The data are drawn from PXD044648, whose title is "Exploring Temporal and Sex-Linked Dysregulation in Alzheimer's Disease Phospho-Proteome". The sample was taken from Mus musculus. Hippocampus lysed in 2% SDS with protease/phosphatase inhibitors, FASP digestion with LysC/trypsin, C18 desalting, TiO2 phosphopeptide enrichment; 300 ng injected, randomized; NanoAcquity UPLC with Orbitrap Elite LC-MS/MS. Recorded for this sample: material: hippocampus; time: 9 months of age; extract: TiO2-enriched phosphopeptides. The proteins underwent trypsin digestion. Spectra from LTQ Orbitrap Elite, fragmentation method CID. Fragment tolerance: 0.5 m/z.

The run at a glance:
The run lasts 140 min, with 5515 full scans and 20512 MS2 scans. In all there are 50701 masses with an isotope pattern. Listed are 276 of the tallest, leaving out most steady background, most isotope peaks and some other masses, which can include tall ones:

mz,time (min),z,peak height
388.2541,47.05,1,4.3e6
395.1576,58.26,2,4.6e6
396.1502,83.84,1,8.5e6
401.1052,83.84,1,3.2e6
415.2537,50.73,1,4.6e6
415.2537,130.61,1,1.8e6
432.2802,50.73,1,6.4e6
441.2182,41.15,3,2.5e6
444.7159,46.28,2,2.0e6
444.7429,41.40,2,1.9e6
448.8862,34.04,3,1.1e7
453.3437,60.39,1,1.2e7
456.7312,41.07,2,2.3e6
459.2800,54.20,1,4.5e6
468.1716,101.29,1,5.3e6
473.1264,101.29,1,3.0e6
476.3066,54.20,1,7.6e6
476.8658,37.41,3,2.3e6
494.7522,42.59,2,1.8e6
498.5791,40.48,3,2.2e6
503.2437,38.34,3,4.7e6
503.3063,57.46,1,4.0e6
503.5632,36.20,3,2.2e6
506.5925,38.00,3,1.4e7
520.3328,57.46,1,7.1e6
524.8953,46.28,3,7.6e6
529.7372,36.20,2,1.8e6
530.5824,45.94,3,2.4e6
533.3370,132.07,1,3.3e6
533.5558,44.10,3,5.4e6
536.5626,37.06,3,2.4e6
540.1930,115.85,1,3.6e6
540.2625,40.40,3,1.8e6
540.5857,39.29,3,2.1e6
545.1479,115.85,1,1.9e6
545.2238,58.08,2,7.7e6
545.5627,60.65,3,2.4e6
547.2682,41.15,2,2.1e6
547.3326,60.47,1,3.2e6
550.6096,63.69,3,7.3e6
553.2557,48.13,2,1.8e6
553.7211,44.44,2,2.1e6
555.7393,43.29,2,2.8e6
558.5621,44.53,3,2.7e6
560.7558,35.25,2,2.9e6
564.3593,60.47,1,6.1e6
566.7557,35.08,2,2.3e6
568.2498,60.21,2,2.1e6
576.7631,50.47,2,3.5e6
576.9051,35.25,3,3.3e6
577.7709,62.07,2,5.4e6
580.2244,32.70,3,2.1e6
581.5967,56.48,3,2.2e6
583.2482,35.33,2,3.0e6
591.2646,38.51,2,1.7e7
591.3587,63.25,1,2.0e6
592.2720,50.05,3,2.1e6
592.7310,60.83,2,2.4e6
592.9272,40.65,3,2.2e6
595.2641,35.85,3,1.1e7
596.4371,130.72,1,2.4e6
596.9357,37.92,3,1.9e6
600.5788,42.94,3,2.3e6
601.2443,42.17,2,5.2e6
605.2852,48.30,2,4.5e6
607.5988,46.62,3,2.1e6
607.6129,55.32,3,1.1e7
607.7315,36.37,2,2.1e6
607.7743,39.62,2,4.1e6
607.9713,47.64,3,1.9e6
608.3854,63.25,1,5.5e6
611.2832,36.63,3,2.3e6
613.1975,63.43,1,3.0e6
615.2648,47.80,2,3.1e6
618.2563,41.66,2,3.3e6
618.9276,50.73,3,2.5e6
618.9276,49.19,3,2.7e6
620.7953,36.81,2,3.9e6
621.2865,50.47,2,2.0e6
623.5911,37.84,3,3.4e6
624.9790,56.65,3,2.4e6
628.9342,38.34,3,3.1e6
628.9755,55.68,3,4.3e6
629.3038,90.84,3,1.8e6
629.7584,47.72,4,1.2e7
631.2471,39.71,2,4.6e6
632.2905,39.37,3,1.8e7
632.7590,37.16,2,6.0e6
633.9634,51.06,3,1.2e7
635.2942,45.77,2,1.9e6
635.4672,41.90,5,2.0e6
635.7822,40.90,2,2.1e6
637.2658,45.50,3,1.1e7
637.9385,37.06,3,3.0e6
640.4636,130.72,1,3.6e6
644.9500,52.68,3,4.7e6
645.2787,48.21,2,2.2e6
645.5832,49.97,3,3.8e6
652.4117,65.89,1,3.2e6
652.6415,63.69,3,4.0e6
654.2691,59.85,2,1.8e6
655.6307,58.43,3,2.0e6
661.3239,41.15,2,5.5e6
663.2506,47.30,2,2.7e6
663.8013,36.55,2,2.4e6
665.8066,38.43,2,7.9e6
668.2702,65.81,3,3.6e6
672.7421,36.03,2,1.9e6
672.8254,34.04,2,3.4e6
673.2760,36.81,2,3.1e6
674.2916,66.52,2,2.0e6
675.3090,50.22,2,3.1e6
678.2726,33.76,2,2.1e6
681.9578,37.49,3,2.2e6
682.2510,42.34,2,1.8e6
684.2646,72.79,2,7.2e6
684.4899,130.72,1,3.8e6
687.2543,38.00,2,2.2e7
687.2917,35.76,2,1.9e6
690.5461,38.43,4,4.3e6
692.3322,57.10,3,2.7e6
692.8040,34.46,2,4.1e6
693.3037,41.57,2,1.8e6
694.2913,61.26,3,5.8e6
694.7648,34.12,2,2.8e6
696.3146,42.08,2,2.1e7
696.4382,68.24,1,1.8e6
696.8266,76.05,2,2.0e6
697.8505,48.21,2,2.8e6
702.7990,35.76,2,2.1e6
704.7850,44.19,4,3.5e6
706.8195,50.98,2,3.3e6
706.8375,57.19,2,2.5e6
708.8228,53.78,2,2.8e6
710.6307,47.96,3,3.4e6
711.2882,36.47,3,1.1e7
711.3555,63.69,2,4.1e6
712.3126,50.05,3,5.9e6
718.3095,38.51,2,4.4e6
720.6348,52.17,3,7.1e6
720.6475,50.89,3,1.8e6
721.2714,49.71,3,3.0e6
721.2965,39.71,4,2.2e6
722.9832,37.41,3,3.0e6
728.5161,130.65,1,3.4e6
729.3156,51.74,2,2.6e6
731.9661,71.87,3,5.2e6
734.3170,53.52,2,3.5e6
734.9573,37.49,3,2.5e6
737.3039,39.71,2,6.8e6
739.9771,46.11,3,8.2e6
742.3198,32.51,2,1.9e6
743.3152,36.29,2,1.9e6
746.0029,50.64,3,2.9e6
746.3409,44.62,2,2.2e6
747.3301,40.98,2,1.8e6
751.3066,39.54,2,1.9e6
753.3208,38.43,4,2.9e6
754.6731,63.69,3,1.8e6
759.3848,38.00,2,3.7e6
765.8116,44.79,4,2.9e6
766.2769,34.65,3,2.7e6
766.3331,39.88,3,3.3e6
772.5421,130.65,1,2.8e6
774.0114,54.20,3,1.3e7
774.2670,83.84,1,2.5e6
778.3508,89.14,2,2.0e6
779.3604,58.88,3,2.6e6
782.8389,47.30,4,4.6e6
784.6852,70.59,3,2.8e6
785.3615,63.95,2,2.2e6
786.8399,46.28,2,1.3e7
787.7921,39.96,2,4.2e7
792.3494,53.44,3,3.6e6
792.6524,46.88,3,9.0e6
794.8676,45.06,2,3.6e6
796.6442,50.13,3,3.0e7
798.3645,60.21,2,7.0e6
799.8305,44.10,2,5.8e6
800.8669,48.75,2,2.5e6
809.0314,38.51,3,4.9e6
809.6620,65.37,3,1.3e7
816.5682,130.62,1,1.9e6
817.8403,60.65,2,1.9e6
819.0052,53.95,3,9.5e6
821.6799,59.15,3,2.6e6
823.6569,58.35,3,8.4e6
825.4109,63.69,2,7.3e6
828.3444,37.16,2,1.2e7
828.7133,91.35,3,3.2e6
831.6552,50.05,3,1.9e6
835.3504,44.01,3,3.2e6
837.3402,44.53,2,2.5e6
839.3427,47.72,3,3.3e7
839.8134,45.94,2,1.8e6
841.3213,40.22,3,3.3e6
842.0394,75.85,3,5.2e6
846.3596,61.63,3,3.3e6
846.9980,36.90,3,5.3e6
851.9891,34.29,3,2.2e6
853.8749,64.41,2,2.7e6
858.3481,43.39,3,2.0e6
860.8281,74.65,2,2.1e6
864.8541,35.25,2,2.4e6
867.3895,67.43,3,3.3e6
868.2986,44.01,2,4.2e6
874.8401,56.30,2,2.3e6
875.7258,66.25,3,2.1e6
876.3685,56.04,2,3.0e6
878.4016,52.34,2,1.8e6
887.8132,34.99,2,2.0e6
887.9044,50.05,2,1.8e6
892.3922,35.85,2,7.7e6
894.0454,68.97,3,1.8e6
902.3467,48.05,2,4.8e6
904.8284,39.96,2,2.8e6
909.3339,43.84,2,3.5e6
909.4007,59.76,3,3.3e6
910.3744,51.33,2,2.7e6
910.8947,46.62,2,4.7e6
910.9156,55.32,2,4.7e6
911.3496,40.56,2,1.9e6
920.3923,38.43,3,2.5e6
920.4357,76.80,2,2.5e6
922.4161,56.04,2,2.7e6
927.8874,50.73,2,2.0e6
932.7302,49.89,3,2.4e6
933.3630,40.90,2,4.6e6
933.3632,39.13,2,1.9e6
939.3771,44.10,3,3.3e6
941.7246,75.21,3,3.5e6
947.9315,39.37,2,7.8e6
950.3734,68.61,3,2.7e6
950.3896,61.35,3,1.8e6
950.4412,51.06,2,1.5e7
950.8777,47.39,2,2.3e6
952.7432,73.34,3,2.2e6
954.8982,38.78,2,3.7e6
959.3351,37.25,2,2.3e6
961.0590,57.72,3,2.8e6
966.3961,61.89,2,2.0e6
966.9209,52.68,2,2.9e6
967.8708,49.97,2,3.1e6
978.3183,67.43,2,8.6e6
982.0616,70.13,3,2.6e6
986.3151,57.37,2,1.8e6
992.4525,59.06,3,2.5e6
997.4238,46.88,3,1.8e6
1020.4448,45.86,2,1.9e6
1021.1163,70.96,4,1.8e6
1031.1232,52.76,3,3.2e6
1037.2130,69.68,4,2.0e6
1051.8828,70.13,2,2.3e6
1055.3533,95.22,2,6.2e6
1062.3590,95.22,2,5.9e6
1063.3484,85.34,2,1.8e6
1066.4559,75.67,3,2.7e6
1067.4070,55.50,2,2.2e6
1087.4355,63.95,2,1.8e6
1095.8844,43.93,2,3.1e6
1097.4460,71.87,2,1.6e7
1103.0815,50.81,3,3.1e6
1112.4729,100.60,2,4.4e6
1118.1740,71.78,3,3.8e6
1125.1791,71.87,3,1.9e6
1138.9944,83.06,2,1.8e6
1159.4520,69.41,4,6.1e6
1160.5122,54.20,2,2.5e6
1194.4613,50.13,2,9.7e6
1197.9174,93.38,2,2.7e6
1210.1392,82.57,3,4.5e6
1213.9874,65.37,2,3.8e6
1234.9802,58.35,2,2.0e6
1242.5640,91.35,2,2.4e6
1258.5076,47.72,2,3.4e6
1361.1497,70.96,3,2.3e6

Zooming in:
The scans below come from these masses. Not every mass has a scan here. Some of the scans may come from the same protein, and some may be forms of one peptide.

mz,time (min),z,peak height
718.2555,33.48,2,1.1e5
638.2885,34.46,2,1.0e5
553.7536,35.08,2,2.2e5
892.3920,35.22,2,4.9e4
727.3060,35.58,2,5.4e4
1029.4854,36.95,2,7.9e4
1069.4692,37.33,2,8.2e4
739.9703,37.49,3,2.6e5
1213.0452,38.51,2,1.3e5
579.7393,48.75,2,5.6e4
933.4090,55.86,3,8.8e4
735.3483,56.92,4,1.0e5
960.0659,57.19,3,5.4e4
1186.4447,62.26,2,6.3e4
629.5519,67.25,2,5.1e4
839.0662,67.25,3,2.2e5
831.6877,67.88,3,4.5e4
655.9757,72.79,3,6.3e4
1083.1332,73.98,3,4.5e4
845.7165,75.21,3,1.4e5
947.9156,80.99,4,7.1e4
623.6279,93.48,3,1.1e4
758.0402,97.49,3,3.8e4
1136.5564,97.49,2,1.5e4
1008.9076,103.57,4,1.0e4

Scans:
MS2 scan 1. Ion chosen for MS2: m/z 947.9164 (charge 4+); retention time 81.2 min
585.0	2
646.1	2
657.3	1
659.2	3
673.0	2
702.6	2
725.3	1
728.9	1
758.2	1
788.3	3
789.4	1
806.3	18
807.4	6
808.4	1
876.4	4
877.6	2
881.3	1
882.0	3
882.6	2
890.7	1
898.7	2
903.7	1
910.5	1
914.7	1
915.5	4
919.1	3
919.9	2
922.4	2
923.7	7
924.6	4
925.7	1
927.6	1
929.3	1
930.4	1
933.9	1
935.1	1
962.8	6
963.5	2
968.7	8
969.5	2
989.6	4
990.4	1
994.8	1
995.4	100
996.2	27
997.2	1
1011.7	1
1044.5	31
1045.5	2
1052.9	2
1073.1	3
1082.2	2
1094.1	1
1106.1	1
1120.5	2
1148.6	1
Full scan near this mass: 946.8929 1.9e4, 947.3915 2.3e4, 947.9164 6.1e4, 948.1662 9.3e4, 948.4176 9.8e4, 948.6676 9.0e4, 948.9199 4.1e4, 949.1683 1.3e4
Ion assignments: b6 659.2, b7 806.3, b7 iso1 807.4, y18(2+) 876.4, y20(2+) 968.7, y30(3+) 1044.5
Call: DSLDDLFPNEDEQS(ph)PAPSPGGGDVAAQHGGYEIPAR (80%); or DSLDDLFPNEDEQSPAPS(ph)PGGGDVAAQHGGYEIPAR (10%)
Same sequence; the site is what is uncertain.

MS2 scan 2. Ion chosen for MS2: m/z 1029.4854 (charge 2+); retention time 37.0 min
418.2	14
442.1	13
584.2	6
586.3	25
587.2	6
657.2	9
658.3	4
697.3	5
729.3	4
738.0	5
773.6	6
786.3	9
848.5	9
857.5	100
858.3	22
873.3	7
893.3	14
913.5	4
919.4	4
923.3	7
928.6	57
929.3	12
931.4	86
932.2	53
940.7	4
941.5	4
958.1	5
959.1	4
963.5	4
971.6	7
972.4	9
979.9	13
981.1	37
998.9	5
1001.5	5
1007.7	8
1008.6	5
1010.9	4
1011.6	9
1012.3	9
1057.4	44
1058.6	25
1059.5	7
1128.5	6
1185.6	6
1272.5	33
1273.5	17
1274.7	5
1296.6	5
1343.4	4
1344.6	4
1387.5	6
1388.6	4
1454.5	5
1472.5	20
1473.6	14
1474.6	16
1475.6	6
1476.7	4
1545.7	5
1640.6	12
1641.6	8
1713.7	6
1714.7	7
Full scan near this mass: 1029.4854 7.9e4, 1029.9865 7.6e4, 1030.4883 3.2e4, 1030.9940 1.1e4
Ion assignments: y4 418.2, b5 442.1, b7 584.2, y6 586.3, y6 iso1 587.2, y7-H2O 697.3, b9 or y8 786.3, y18-H2O(2+) 848.5, y18(2+) 857.5, y19(2+) 893.3, y20-H2O(2+) 919.4, y20(2+) 928.6, b11 1001.5, y11 1057.4, y11 iso1 1058.6, y13 1272.5, y13 iso1 1273.5, b15 1343.4, y14 1387.5, y14 iso1 1388.6, b16-H2O 1454.5, b16 1472.5, b16 iso1 1473.6, y15 1474.6, y15 iso1 1475.6, y16 1545.7, b18 1640.6, b18 iso1 1641.6, y18 1713.7, y18 iso1 1714.7
Call: SDAAPAASDSKPSSAEPAPSSK (99%)

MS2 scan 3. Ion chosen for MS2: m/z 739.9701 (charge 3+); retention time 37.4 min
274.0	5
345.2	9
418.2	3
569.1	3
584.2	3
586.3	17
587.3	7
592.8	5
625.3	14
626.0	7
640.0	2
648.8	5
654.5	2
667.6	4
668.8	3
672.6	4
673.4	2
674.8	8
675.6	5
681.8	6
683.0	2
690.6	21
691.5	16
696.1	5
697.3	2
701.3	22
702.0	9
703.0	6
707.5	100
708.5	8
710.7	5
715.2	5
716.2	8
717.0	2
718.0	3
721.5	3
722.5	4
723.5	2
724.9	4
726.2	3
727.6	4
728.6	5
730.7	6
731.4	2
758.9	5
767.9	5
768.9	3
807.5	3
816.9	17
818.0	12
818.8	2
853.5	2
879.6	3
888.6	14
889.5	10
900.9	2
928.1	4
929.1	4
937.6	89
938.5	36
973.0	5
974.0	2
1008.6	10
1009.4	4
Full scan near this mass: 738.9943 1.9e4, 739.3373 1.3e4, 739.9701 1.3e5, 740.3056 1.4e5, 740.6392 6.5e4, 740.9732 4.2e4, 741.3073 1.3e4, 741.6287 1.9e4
Ion assignments: b3 274.0, b4 345.2, y4 418.2, y6 586.3, y6 iso1 587.3, precursor-H3PO4(3+) 707.5, b16-H3PO4(2+) 767.9, b16(2+) 816.9, y18-H3PO4(2+) or y17(2+) 888.6, y18(2+) 937.6, y19(2+) 973.0, y20(2+) 1008.6
Call: SDAAPAASDS(ph)KPS(ph)SAEPAPSSK (35%); or SDAAPAASDS(ph)KPSS(ph)AEPAPSSK (30%); or SDAAPAASDSKPS(ph)S(ph)AEPAPSSK (25%)
Same sequence; the site is what is uncertain.

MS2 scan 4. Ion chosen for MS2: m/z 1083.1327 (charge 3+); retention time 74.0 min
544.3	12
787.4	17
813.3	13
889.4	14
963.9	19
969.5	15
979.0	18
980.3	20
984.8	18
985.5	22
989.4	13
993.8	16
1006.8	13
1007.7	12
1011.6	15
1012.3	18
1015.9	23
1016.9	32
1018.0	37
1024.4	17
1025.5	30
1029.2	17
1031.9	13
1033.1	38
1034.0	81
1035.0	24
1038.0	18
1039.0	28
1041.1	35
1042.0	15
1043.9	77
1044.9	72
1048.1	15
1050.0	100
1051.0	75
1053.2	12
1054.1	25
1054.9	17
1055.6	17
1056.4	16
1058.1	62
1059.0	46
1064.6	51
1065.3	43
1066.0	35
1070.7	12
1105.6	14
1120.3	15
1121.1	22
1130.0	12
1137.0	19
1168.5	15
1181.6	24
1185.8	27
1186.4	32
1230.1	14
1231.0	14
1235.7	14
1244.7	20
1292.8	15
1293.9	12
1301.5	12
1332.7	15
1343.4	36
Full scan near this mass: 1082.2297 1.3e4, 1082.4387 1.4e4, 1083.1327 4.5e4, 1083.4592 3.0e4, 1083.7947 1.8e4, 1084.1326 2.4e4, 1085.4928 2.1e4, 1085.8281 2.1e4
Ion assignments: b5-H2O or y10-H3PO4(2+) 544.3, y8 889.4, y16(2+) 979.0, b9 989.4, y18-H3PO4(2+) 1015.9, precursor-H3PO4(3+) 1050.0, y18(2+) 1065.3, y20-H3PO4(2+) 1137.0, y10-NH3 1168.5, y21(2+) 1235.7, y22(2+) 1292.8, y23(2+) 1343.4
Call: LTESMTNVLEGDS(ph)M(ox)DQDVES(ph)PVAIHQPK selected as M+1 (85%); or something unlisted (15%)

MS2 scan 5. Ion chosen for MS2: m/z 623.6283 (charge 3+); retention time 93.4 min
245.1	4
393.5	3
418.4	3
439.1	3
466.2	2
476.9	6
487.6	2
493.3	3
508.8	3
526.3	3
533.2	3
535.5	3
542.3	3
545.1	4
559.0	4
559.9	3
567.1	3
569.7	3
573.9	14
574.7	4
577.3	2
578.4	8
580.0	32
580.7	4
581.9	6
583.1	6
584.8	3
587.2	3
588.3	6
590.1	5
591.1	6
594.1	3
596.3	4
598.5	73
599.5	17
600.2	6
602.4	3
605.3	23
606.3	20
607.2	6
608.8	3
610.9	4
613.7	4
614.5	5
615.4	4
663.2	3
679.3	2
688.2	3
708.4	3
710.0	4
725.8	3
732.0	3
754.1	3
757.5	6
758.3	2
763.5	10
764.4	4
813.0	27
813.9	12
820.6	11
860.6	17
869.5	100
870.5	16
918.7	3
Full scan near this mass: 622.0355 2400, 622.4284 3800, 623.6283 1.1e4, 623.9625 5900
Ion assignments: y2 245.1, b11-H3PO4(2+) 614.5, b14(2+) 813.0, y7 or b15-H3PO4(2+) 820.6, b15-H2O(2+) 860.6, b15(2+) 869.5
Call: RES(ph)PESEGPIYEGLIL (55%); or RESPES(ph)EGPIYEGLIL (35%)
Same sequence; the site is what is uncertain.

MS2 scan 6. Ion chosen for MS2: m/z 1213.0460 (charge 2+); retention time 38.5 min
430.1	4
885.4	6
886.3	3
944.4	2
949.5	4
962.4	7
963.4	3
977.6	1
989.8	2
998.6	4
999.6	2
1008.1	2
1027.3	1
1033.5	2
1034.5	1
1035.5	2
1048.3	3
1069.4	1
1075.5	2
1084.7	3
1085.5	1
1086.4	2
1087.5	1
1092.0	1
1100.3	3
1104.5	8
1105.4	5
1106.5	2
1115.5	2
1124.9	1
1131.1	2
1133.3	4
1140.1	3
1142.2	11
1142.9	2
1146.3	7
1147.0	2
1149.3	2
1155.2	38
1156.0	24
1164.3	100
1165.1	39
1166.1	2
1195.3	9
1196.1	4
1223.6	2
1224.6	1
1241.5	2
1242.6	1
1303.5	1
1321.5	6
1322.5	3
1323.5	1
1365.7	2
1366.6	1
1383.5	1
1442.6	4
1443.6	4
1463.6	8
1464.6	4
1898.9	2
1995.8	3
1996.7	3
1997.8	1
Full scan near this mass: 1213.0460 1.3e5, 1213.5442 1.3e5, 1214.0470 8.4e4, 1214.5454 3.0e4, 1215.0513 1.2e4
Ion assignments: b4 430.1, y8 885.4, y8 iso1 886.3, y20-H3PO4(2+) 949.5, b10 962.4, b10 iso1 963.4, y20(2+) 998.6, b11 1033.5, y22(2+) 1084.7, b12-H2O 1086.4, b12 1104.5, b12 iso1 1105.4, precursor-H3PO4(2+) 1164.3, y12-H3PO4 1223.6, y12-H3PO4 iso1 1224.6, y12-H2O 1303.5, y12 1321.5, y12 iso1 1322.5, y14-H3PO4 1365.7, y14-H3PO4 iso1 1366.6, b16-H3PO4 1442.6, b16-H3PO4 iso1 1443.6, y14 1463.6, y14 iso1 1464.6, y20 1995.8
Call: KEGDGSATTDAAPATS(ph)PKAEEPSK (80%); or KEGDGSATTDAAPATSPKAEEPS(ph)K (5%); or something unlisted (15%)
Same sequence; the site is what is uncertain.

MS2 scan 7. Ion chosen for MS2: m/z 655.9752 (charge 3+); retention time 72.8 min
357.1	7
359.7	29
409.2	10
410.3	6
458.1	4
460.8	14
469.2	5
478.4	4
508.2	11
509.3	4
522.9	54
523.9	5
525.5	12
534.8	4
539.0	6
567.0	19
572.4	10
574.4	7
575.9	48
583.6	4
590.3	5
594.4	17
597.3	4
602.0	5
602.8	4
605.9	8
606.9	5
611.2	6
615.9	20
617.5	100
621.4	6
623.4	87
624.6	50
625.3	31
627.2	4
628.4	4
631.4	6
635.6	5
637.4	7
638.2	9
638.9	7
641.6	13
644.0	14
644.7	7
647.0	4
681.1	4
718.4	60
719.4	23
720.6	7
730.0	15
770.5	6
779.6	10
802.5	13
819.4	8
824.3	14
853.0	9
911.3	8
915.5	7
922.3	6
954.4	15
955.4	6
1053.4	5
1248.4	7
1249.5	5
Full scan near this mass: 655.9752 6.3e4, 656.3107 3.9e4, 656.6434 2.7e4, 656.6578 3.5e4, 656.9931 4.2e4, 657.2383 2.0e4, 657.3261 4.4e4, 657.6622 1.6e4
Ion assignments: y6(2+) 359.7, y3 409.2, b8-H3PO4(2+) 460.8, y4 508.2, y4 iso1 509.3, b9-H3PO4(2+) 525.5, y9(2+) 539.0, b9(2+) 574.4, b10-H3PO4(2+) 575.9, b10-H2O(2+) 615.9, y5 621.4, precursor-H3PO4(3+) 623.4, b12-H3PO4(2+) 681.1, y6 718.4, y6 iso1 719.4, b13(2+) 779.6, y7-NH3 802.5, y7 819.4, b14(2+) 853.0, b10 1248.4, b10 iso1 1249.5
Call: S(ph)PPEHYVQETPLVFSR (98%)

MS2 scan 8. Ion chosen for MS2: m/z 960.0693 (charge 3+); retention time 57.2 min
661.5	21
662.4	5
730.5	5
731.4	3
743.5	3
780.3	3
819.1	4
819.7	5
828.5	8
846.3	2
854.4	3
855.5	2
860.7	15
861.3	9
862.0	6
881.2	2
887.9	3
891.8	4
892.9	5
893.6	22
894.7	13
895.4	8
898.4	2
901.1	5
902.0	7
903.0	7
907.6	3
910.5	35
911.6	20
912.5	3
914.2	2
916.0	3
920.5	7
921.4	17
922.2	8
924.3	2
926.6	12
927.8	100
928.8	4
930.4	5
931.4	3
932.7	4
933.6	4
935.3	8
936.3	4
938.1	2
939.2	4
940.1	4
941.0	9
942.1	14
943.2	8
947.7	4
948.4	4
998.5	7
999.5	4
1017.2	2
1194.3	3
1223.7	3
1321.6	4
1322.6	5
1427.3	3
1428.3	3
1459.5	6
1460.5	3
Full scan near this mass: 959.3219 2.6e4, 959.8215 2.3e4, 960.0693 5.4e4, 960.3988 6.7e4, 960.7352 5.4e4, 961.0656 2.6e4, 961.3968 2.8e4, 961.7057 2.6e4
Ion assignments: y13(2+) 661.5, b13-H3PO4(2+) 730.5, y7 743.5, b7 846.3, y23(3+) 861.3, b16-H3PO4(2+) 891.8, y24(3+) 893.6, y18-H3PO4(2+) 910.5, y17(2+) 916.0, precursor-H3PO4(3+) 927.8, b16(2+) 941.0, y10 998.5, y10 iso1 999.5, y19(2+) 1017.2, y13 1321.6, b13-H3PO4 1459.5, b13-H3PO4 iso1 1460.5
Call: AEPHS(ph)EDDSRDAS(ph)PPEPASPTIGLDK (65%); or AEPHSEDDS(ph)RDAS(ph)PPEPASPTIGLDK (20%); or something unlisted (15%)
Same sequence; the site is what is uncertain.

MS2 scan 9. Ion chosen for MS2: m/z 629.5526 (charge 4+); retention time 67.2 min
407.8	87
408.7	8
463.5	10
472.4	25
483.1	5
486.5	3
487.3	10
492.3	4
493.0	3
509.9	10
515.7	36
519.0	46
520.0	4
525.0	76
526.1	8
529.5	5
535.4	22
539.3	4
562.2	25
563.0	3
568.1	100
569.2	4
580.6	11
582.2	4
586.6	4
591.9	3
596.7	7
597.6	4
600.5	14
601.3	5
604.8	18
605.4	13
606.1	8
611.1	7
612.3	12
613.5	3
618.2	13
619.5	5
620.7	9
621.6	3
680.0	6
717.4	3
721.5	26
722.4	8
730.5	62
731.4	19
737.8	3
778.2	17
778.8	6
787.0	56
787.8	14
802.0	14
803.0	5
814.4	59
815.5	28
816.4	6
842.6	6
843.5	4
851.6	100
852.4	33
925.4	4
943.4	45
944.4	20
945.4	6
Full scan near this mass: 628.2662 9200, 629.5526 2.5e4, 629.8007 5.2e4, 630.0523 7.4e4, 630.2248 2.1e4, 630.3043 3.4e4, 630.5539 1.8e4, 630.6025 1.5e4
Ion assignments: y7(2+) 407.8, y8(2+) 472.4, y4-NH3 or b13(3+) 487.3, b14(3+) 525.0, b15(3+) 568.1, y5 618.2, y6 717.4, b13-H2O(2+) 721.5, b13(2+) 730.5, b14-H3PO4(2+) 737.8, b14(2+) 787.0, y7 814.4, y7 iso1 815.5, b15(2+) 851.6, y8-H2O 925.4, y8 943.4, y8 iso1 944.4
Call: DRSSS(ph)APNVHINTIEPVNIDEK (30%); or DRS(ph)SSAPNVHINTIEPVNIDEK (30%); or DRSS(ph)SAPNVHINTIEPVNIDEK (30%); or something unlisted (10%)
Same sequence; the site is what is uncertain.

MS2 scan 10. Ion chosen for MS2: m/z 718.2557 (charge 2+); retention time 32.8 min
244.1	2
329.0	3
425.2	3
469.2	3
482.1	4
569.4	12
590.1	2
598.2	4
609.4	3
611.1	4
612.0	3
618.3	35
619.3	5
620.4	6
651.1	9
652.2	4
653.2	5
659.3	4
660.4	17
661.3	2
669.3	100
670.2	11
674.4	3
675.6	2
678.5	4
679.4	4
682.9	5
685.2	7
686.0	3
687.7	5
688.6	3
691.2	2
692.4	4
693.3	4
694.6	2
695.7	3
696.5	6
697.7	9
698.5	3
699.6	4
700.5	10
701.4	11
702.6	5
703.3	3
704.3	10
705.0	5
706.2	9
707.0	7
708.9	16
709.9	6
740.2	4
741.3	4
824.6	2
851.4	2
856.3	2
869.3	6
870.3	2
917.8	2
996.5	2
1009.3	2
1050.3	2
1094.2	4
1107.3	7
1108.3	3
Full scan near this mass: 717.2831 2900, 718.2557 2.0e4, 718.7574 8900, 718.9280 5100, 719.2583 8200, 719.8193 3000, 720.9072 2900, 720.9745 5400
Ion assignments: y2 244.1, b4 329.0, y3 425.2, b6-H3PO4 469.2, y4 482.1, y11-H3PO4(2+) 569.4, b7-H3PO4 598.2, y11(2+) 618.3, precursor-H3PO4(2+) 669.3, y6 740.2, y7-H2O 851.4, b9-H3PO4 856.3, y7 869.3, y7 iso1 870.3, y9-H3PO4 1009.3, y8 1050.3, b11-H3PO4 1094.2, y9 1107.3, y9 iso1 1108.3
Call: AEGAGT(ph)EEEGT(ph)PK (99%)

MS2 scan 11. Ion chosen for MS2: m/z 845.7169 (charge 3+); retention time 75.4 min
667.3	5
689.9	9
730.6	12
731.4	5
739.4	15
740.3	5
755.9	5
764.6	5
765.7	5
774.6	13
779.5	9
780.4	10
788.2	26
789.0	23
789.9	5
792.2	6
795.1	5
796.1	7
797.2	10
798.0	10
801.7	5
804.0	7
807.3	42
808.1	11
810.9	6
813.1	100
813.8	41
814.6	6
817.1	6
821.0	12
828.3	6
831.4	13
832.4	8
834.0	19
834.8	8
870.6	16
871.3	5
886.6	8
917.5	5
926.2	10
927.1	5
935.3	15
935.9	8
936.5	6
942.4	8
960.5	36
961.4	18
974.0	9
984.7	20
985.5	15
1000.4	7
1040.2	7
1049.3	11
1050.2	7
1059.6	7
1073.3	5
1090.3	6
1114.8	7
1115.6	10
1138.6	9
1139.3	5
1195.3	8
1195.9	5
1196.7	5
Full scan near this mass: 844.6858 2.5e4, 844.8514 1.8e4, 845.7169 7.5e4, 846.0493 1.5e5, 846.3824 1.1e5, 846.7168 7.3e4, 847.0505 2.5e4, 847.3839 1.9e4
Ion assignments: b6 667.3, b12-H3PO4(2+) 689.9, y12(2+) 755.9, b13(2+) 788.2, b7 796.1, y19(3+) 798.0, y7 831.4, y7 iso1 832.4, y14(2+) 870.6, y15(2+) or y16-H3PO4(2+) 935.3, y8-H2O 942.4, y8 960.5, y8 iso1 961.4, y16(2+) 984.7, y17(2+) 1049.3, y9 1059.6, b19(2+) 1138.6, b20(2+) 1195.3
Call: GSYMEVEDNRS(ph)QVETEDLILK (99%)

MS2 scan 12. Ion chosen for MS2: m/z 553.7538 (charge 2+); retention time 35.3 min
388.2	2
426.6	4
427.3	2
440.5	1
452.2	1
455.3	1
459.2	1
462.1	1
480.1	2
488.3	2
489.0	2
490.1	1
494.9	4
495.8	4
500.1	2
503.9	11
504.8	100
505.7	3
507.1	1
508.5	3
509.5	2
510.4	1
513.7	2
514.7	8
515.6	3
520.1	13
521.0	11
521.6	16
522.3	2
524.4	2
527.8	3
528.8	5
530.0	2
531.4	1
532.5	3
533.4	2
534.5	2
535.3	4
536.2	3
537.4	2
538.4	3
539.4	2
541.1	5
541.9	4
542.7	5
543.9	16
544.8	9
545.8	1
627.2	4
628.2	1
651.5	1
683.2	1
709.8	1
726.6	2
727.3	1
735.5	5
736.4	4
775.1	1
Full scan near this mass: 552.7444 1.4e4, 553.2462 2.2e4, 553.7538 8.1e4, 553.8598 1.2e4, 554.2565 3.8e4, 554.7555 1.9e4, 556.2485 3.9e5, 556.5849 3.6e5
Ion assignments: y4 388.2, precursor-H3PO4(2+) 504.8, y7 627.2, y7 iso1 628.2
Call: SS(ph)PQPAAAAAR (85%); or S(ph)SPQPAAAAAR (15%)
Same sequence; the site is what is uncertain.

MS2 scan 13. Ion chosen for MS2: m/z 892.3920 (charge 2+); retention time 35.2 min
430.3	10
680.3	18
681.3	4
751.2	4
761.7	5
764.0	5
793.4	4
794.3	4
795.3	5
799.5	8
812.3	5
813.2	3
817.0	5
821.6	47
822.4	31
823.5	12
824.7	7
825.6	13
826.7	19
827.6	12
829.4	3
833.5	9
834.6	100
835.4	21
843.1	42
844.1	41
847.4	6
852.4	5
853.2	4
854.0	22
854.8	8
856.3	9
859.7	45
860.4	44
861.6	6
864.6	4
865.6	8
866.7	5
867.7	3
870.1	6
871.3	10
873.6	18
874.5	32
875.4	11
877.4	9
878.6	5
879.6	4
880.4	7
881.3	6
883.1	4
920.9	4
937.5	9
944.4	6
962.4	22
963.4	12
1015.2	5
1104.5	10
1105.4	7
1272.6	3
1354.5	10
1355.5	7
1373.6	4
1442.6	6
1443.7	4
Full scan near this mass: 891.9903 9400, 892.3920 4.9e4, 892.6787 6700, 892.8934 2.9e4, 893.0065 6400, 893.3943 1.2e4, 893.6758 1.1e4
Ion assignments: b4 430.3, y6 680.3, y6 iso1 681.3, y7 751.2, y16(2+) 764.0, y8 822.4, y8 iso1 823.5, b9-H2O 829.4, precursor-H3PO4(2+) 843.1, b9 847.4, y9 937.5, b10-H2O 944.4, b10 962.4, b10 iso1 963.4, b12 1104.5, b12 iso1 1105.4, b14 1272.6, y14 1354.5, b15 1373.6, b16-H3PO4 1442.6, b16-H3PO4 iso1 1443.7
Call: KEGDGSATTDAAPATS(ph)PK (95%)

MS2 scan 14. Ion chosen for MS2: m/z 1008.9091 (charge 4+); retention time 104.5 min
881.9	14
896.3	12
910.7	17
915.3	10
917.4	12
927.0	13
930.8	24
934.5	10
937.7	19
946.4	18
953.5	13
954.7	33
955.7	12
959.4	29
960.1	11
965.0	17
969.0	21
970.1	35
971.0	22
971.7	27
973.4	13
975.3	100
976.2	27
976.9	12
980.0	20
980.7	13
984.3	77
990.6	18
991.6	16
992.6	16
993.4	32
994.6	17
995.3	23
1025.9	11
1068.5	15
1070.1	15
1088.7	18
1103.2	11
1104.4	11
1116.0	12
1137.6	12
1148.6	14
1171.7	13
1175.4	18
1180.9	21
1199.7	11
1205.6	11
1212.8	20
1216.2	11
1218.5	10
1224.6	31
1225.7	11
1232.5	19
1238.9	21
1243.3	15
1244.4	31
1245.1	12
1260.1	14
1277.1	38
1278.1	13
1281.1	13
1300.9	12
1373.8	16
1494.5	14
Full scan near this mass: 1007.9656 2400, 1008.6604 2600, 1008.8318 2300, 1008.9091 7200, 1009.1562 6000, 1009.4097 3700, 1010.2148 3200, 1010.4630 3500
Ion assignments: nothing assigned
Call: none found

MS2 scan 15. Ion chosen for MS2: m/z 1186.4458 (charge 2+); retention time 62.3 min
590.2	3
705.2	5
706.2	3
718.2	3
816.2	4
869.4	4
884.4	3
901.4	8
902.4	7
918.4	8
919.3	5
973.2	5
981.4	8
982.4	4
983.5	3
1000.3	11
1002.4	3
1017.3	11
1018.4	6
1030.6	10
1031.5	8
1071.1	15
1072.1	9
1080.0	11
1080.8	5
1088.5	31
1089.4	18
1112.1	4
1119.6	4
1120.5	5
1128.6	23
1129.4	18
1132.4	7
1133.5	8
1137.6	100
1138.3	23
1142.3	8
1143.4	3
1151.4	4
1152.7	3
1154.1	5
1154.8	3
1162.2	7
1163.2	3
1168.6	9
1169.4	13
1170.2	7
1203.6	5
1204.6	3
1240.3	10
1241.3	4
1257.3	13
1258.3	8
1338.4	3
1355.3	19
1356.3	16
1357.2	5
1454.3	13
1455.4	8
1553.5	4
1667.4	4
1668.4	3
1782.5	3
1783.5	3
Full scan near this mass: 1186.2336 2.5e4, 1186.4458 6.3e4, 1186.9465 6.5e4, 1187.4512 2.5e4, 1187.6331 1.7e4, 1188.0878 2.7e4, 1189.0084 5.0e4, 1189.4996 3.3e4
Ion assignments: b5 590.2, b6 705.2, b6 iso1 706.2, y6-H3PO4 718.2, y6 816.2, b8-NH3 901.4, b8 918.4, b8 iso1 919.3, y16(2+) 973.2, y17-H3PO4(2+) 981.4, b9-NH3 1000.3, b9 1017.3, b9 iso1 1018.4, y17(2+) 1030.6, y9-H3PO4 or y18-H2O(2+) 1071.1, y18(2+) 1080.0, y8 1112.1, b10 1132.4, precursor-H3PO4(2+) 1137.6, y10-H3PO4 1142.3, y10-H3PO4 iso1 1143.4, y9 1169.4, y9 iso1 1170.2, b11 1203.6, b11 iso1 1204.6, y10 1240.3, y10 iso1 1241.3, y11-H3PO4 1257.3, y11-H3PO4 iso1 1258.3, y11-NH3 1338.4, y11 1355.3, y12 1454.3, y13 1553.5, y14 1667.4, y14 iso1 1668.4, y15 1782.5, y15 iso1 1783.5
Call: NVVNYDNVVDAGS(ph)ET(ph)DEEDK (99%)

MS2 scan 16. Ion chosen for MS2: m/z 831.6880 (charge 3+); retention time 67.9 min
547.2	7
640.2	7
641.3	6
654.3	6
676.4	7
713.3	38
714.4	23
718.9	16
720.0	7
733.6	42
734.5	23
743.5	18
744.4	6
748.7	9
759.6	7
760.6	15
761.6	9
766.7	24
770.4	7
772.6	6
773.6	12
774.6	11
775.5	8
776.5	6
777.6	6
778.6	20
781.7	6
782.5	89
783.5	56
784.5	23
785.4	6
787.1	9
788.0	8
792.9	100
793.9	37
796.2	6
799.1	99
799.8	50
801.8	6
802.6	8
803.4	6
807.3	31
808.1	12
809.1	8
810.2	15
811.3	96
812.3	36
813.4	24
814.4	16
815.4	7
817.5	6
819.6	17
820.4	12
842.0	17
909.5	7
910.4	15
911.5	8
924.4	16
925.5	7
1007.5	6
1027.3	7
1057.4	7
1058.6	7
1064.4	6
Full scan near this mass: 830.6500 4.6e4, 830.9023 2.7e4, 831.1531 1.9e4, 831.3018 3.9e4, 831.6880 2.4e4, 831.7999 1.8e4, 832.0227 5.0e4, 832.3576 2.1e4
Ion assignments: y5 547.2, b12(2+) 654.3, b6 676.4, y7-H3PO4 713.3, b13(2+) 718.9, b14-H3PO4(2+) 743.5, precursor-H3PO4(3+) 799.1, y14(2+) 801.8, y7 811.3, y7 iso1 812.3, b15(2+) 842.0, y16(2+) 909.5, y8 910.4, y8 iso1 911.5, y9 1057.4
Call: VKAS(ph)PITNDGEDEFVPS(ph)DGLDK (85%); or something unlisted (15%)

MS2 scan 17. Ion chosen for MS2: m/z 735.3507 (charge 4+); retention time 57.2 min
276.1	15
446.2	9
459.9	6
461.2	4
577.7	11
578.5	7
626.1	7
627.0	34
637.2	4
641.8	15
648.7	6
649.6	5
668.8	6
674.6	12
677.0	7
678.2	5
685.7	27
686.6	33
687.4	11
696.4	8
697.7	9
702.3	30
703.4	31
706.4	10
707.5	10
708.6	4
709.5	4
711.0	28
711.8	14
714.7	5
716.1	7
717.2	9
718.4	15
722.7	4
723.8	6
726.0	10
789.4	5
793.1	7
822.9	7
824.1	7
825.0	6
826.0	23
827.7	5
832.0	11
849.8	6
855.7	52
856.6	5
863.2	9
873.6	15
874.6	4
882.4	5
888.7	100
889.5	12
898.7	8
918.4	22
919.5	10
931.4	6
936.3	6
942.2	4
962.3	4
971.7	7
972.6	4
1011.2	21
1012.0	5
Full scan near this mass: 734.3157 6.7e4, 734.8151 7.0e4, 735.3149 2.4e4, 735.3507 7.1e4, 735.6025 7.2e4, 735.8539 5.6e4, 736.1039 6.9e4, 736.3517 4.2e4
Ion assignments: y2 276.1, y4 446.2, precursor-H3PO4(4+) 711.0, b9 718.4, b10 789.4, b20(2+) or y17(2+) 863.2, b21(2+) or y18(2+) 898.7, b11 918.4, b11 iso1 919.5, b22(2+) 942.2, y20(2+) 1011.2
Call: APAPAAPAAAEPQAEAPAAAASS(ph)EQSVAVKE (40%); or APAPAAPAAAEPQAEAPAAAAS(ph)SEQSVAVKE (30%); or APAPAAPAAAEPQAEAPAAAASSEQS(ph)VAVKE (20%)
Same sequence; the site is what is uncertain.

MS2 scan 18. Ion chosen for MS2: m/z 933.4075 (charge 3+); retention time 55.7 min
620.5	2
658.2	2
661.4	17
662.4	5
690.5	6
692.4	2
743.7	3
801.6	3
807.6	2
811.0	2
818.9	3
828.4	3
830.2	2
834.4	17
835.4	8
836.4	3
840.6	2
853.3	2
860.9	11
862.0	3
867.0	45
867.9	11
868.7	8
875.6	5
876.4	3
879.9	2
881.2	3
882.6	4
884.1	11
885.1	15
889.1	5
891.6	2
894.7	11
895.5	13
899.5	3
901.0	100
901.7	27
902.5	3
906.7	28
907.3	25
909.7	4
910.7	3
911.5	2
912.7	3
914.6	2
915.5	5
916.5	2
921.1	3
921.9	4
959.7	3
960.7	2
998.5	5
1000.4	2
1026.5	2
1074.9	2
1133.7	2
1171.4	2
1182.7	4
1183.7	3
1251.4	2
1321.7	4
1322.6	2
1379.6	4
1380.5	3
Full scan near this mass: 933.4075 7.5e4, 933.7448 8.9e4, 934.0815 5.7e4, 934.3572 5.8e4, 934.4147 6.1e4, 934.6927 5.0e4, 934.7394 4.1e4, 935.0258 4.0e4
Ion assignments: y13(2+) 661.4, b13-H3PO4(2+) 690.5, y23(3+) or y24-H3PO4(3+) 834.4, y24-H2O(3+) 860.9, y24(3+) or y17-H3PO4(2+) 867.0, b8 881.2, b25(3+) 885.1, y9 901.7, y9 iso1 902.5, y17-H2O(2+) or y17-NH3(2+) 907.3, y18(2+) 959.7, y10 998.5, y22(2+) 1182.7, y13 1321.7, y13 iso1 1322.6, b13-H3PO4 1379.6, b13-H3PO4 iso1 1380.5
Call: AEPHSEDDSRDAS(ph)PPEPASPTIGLDK (90%); or AEPHSEDDS(ph)RDASPPEPASPTIGLDK (10%)
Same sequence; the site is what is uncertain.

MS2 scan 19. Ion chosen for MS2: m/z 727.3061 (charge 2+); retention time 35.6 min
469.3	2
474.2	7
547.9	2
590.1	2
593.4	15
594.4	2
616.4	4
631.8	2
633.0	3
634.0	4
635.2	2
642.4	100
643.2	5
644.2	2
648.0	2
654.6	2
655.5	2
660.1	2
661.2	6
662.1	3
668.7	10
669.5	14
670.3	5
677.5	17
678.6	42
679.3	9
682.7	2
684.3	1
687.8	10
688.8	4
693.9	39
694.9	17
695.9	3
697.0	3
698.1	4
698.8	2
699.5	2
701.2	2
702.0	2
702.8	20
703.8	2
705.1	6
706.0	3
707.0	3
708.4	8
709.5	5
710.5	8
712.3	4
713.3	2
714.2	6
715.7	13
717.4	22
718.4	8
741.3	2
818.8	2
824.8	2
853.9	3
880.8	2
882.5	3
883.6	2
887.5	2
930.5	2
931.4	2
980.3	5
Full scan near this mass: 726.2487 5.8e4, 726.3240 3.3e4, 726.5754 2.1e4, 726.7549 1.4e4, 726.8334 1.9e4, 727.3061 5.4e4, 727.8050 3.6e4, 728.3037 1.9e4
Ion assignments: nothing assigned
Call: unknown

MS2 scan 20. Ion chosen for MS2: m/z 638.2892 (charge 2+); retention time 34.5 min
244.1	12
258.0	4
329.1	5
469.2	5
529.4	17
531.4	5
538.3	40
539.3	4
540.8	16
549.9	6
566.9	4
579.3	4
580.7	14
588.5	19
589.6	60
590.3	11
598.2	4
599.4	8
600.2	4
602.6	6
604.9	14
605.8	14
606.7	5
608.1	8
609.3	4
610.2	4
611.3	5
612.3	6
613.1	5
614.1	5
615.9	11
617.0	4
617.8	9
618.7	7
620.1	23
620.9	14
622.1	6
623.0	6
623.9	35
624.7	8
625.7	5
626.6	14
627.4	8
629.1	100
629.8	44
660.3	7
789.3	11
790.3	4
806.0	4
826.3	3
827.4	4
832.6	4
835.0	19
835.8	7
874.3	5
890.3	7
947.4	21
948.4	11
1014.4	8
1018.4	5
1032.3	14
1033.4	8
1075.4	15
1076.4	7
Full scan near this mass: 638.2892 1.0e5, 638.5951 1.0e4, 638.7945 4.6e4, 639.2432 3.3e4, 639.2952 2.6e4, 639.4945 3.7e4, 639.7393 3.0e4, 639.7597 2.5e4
Relative to scan 10, this peptide measures about 159.93 Da lighter. Shared peaks include scan 10's b4 and y2. Shifted by that mass, divided by the ion's charge: that scan's y8 to 890.3, y9 to 947.4, y11(2+) to 538.3.
Ion assignments: y2 244.1, b3 258.0, b4 329.1, b6-H2O 469.2, y11-H2O(2+) 529.4, y11(2+) 538.3, b7-H2O 598.2, precursor-H2O(2+) 629.1, y6 660.3, y7 789.3, y7 iso1 790.3, b9 874.3, y8 890.3, y9 947.4, y9 iso1 948.4, b11-H2O 1014.4, y10 1018.4, b11 1032.3, b11 iso1 1033.4, y11 1075.4, y11 iso1 1076.4
Call: AEGAGTEEEGTPK (99%)

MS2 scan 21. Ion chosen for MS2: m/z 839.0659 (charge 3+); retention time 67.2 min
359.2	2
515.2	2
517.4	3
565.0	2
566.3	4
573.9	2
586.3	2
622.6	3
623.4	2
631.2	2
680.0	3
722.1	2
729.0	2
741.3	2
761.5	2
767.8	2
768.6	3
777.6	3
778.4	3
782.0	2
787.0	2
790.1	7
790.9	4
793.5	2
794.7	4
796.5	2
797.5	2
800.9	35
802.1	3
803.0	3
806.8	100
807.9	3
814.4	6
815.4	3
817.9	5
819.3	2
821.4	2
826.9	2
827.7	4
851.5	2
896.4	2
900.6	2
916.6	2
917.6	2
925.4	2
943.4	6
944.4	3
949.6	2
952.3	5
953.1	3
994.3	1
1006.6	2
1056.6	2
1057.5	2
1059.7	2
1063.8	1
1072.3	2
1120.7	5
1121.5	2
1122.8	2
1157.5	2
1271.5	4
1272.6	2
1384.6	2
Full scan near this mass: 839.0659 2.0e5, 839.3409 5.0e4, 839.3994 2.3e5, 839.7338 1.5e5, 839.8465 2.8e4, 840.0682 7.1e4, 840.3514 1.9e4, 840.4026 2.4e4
Ion assignments: b5-H3PO4 515.2, b10-H3PO4(2+) 517.4, b10(2+) 566.3, b11-H3PO4(2+) 573.9, b6-H3PO4 586.3, b12(2+) 680.0, y21(3+) 800.9, precursor-H3PO4(3+) 806.8, y7 814.4, y7 iso1 815.4, b17-H3PO4(2+) 900.6, y16(2+) 916.6, y8 943.4, y8 iso1 944.4, b17(2+) 949.6, y17(2+) 952.3, y9 1056.6, y9 iso1 1057.5, b20(2+) 1120.7, y11 1271.5, y11 iso1 1272.6, y12 1384.6
Call: DRSSS(ph)APNVHINTIEPVNIDEK (45%); or DRSS(ph)SAPNVHINTIEPVNIDEK (35%); or DRS(ph)SSAPNVHINTIEPVNIDEK (20%)
Same sequence; the site is what is uncertain.

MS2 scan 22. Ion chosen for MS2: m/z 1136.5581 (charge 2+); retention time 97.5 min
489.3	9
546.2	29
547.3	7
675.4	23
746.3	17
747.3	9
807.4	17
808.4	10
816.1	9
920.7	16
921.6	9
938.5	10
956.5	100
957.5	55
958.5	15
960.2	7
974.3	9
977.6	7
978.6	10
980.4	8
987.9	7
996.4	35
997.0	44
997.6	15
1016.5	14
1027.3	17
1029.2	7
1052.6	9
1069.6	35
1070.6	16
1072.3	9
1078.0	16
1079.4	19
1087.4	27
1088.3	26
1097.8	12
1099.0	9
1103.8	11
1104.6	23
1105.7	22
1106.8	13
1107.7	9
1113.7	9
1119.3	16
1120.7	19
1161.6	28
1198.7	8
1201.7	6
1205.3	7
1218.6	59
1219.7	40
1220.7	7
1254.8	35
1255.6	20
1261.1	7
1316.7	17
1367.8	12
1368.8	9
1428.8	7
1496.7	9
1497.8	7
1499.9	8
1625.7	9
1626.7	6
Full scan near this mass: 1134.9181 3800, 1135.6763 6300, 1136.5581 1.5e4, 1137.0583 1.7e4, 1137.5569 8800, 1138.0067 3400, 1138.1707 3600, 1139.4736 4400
Ion assignments: y4 489.3, y5 546.2, y5 iso1 547.3, y6 675.4, y7 746.3, y7 iso1 747.3, b8-H3PO4 807.4, b8-H3PO4 iso1 808.4, y9-H2O 938.5, y9 956.5, y9 iso1 957.5, b10-H3PO4 977.6, y19(2+) 997.0, y10-NH3 1052.6, y10 1069.6, y10 iso1 1070.6, b12-H3PO4 1218.6, b12-H3PO4 iso1 1219.7, y12 1254.8, y12 iso1 1255.6, b12 1316.7, y13 1367.8, y13 iso1 1368.8, b14-H3PO4 1428.8, y14 1496.7, y14 iso1 1497.8, b15-H3PO4 1499.9, y15 1625.7, y15 iso1 1626.7
Call: S(ph)LPLGVEELGQLPLAEGPC(cam)GR (99%)

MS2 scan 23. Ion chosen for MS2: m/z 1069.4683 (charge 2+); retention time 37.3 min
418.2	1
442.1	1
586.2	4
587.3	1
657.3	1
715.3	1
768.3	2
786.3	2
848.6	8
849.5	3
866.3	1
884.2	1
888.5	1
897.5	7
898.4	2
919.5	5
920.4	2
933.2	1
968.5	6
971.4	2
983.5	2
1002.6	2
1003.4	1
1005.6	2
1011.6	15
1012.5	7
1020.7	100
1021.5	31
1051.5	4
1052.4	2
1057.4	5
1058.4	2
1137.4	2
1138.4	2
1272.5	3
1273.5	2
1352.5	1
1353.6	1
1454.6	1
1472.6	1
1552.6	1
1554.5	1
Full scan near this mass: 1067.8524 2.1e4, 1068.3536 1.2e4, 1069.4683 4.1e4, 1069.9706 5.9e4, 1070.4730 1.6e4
Against scan 2, this peptide measures about 79.97 Da heavier. Recurring here: scan 2's y6, y11 and y13. Shifted by that mass, divided by the ion's charge: scan 2's b16 to 1552.6, y18(2+) to 897.5, y20(2+) to 968.5.
Ion assignments: y6 586.2, y6 iso1 587.3, y7 715.3, y8 786.3, y18(2+) 897.5, y20-H3PO4(2+) 919.5, y20(2+) 968.5, b11-H3PO4 983.5, precursor-H3PO4(2+) 1020.7, y11 1057.4, y11 iso1 1058.4, y13 1272.5, y13 iso1 1273.5, b14 1352.5, b14 iso1 1353.6, b16-H3PO4 1454.6, b16 1552.6
Call: SDAAPAAS(ph)DSKPSSAEPAPSSK (95%)

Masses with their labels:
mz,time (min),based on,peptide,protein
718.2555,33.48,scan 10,AEGAGT(ph)EEEGT(ph)PK,Basp1
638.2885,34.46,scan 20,AEGAGTEEEGTPK,Basp1
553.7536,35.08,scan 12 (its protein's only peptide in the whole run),SS(ph)PQPAAAAAR (site uncertain),RIKEN cDNA B630019K06 gene (Q7TNS5) (rests on one peptide)
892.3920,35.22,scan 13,KEGDGSATTDAAPATS(ph)PK,Gap43
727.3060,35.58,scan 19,unassigned,-
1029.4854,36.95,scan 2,SDAAPAASDSKPSSAEPAPSSK,Basp1
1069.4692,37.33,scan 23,SDAAPAAS(ph)DSKPSSAEPAPSSK,Basp1
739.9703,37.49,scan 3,SDAAPAASDS(ph)KPS(ph)SAEPAPSSK (site uncertain),Basp1
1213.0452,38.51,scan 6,KEGDGSATTDAAPATS(ph)PKAEEPSK (site uncertain),Gap43
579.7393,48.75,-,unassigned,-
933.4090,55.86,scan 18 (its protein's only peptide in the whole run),AEPHSEDDSRDAS(ph)PPEPASPTIGLDK (site uncertain),Samd14 (rests on one peptide)
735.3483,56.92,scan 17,APAPAAPAAAEPQAEAPAAAASS(ph)EQSVAVKE (site uncertain),Basp1
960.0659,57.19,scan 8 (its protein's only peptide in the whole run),AEPHS(ph)EDDSRDAS(ph)PPEPASPTIGLDK (site uncertain),Samd14 (rests on one peptide)
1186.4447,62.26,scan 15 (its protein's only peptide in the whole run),NVVNYDNVVDAGS(ph)ET(ph)DEEDK,Zeb2 (rests on one peptide)
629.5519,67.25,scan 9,DRSSS(ph)APNVHINTIEPVNIDEK (site uncertain),a variant or close relative of Braf
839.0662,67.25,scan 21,DRSSS(ph)APNVHINTIEPVNIDEK (site uncertain),a variant or close relative of Braf
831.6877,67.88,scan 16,VKAS(ph)PITNDGEDEFVPS(ph)DGLDK,Top2b
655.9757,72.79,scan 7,S(ph)PPEHYVQETPLVFSR,Apc
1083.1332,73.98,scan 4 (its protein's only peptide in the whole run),LTESMTNVLEGDS(ph)M(ox)DQDVES(ph)PVAIHQPK selected as M+1,Kcnj6 (rests on one peptide)
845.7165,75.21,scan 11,GSYMEVEDNRS(ph)QVETEDLILK,Aqp4
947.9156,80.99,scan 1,DSLDDLFPNEDEQS(ph)PAPSPGGGDVAAQHGGYEIPAR (site uncertain),Klc2
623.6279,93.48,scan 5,RES(ph)PESEGPIYEGLIL (site uncertain),Vps35
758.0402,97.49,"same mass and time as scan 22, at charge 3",S(ph)LPLGVEELGQLPLAEGPC(cam)GR,Rgs14
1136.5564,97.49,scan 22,S(ph)LPLGVEELGQLPLAEGPC(cam)GR,Rgs14
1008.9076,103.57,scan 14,unassigned,-

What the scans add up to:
- Scans 2, 3, 10, 17, 20 and 23: 3 peptides of Brain acid soluble protein 1 (Basp1, Q91XV3). These scans cover residues 26-38, 160-181 and 196-226 of its 226 residues.
- Scans 6 and 13: 2 peptides of Neuromodulin (Gap43, P06837). These scans cover residues 81-104 of its 227 residues.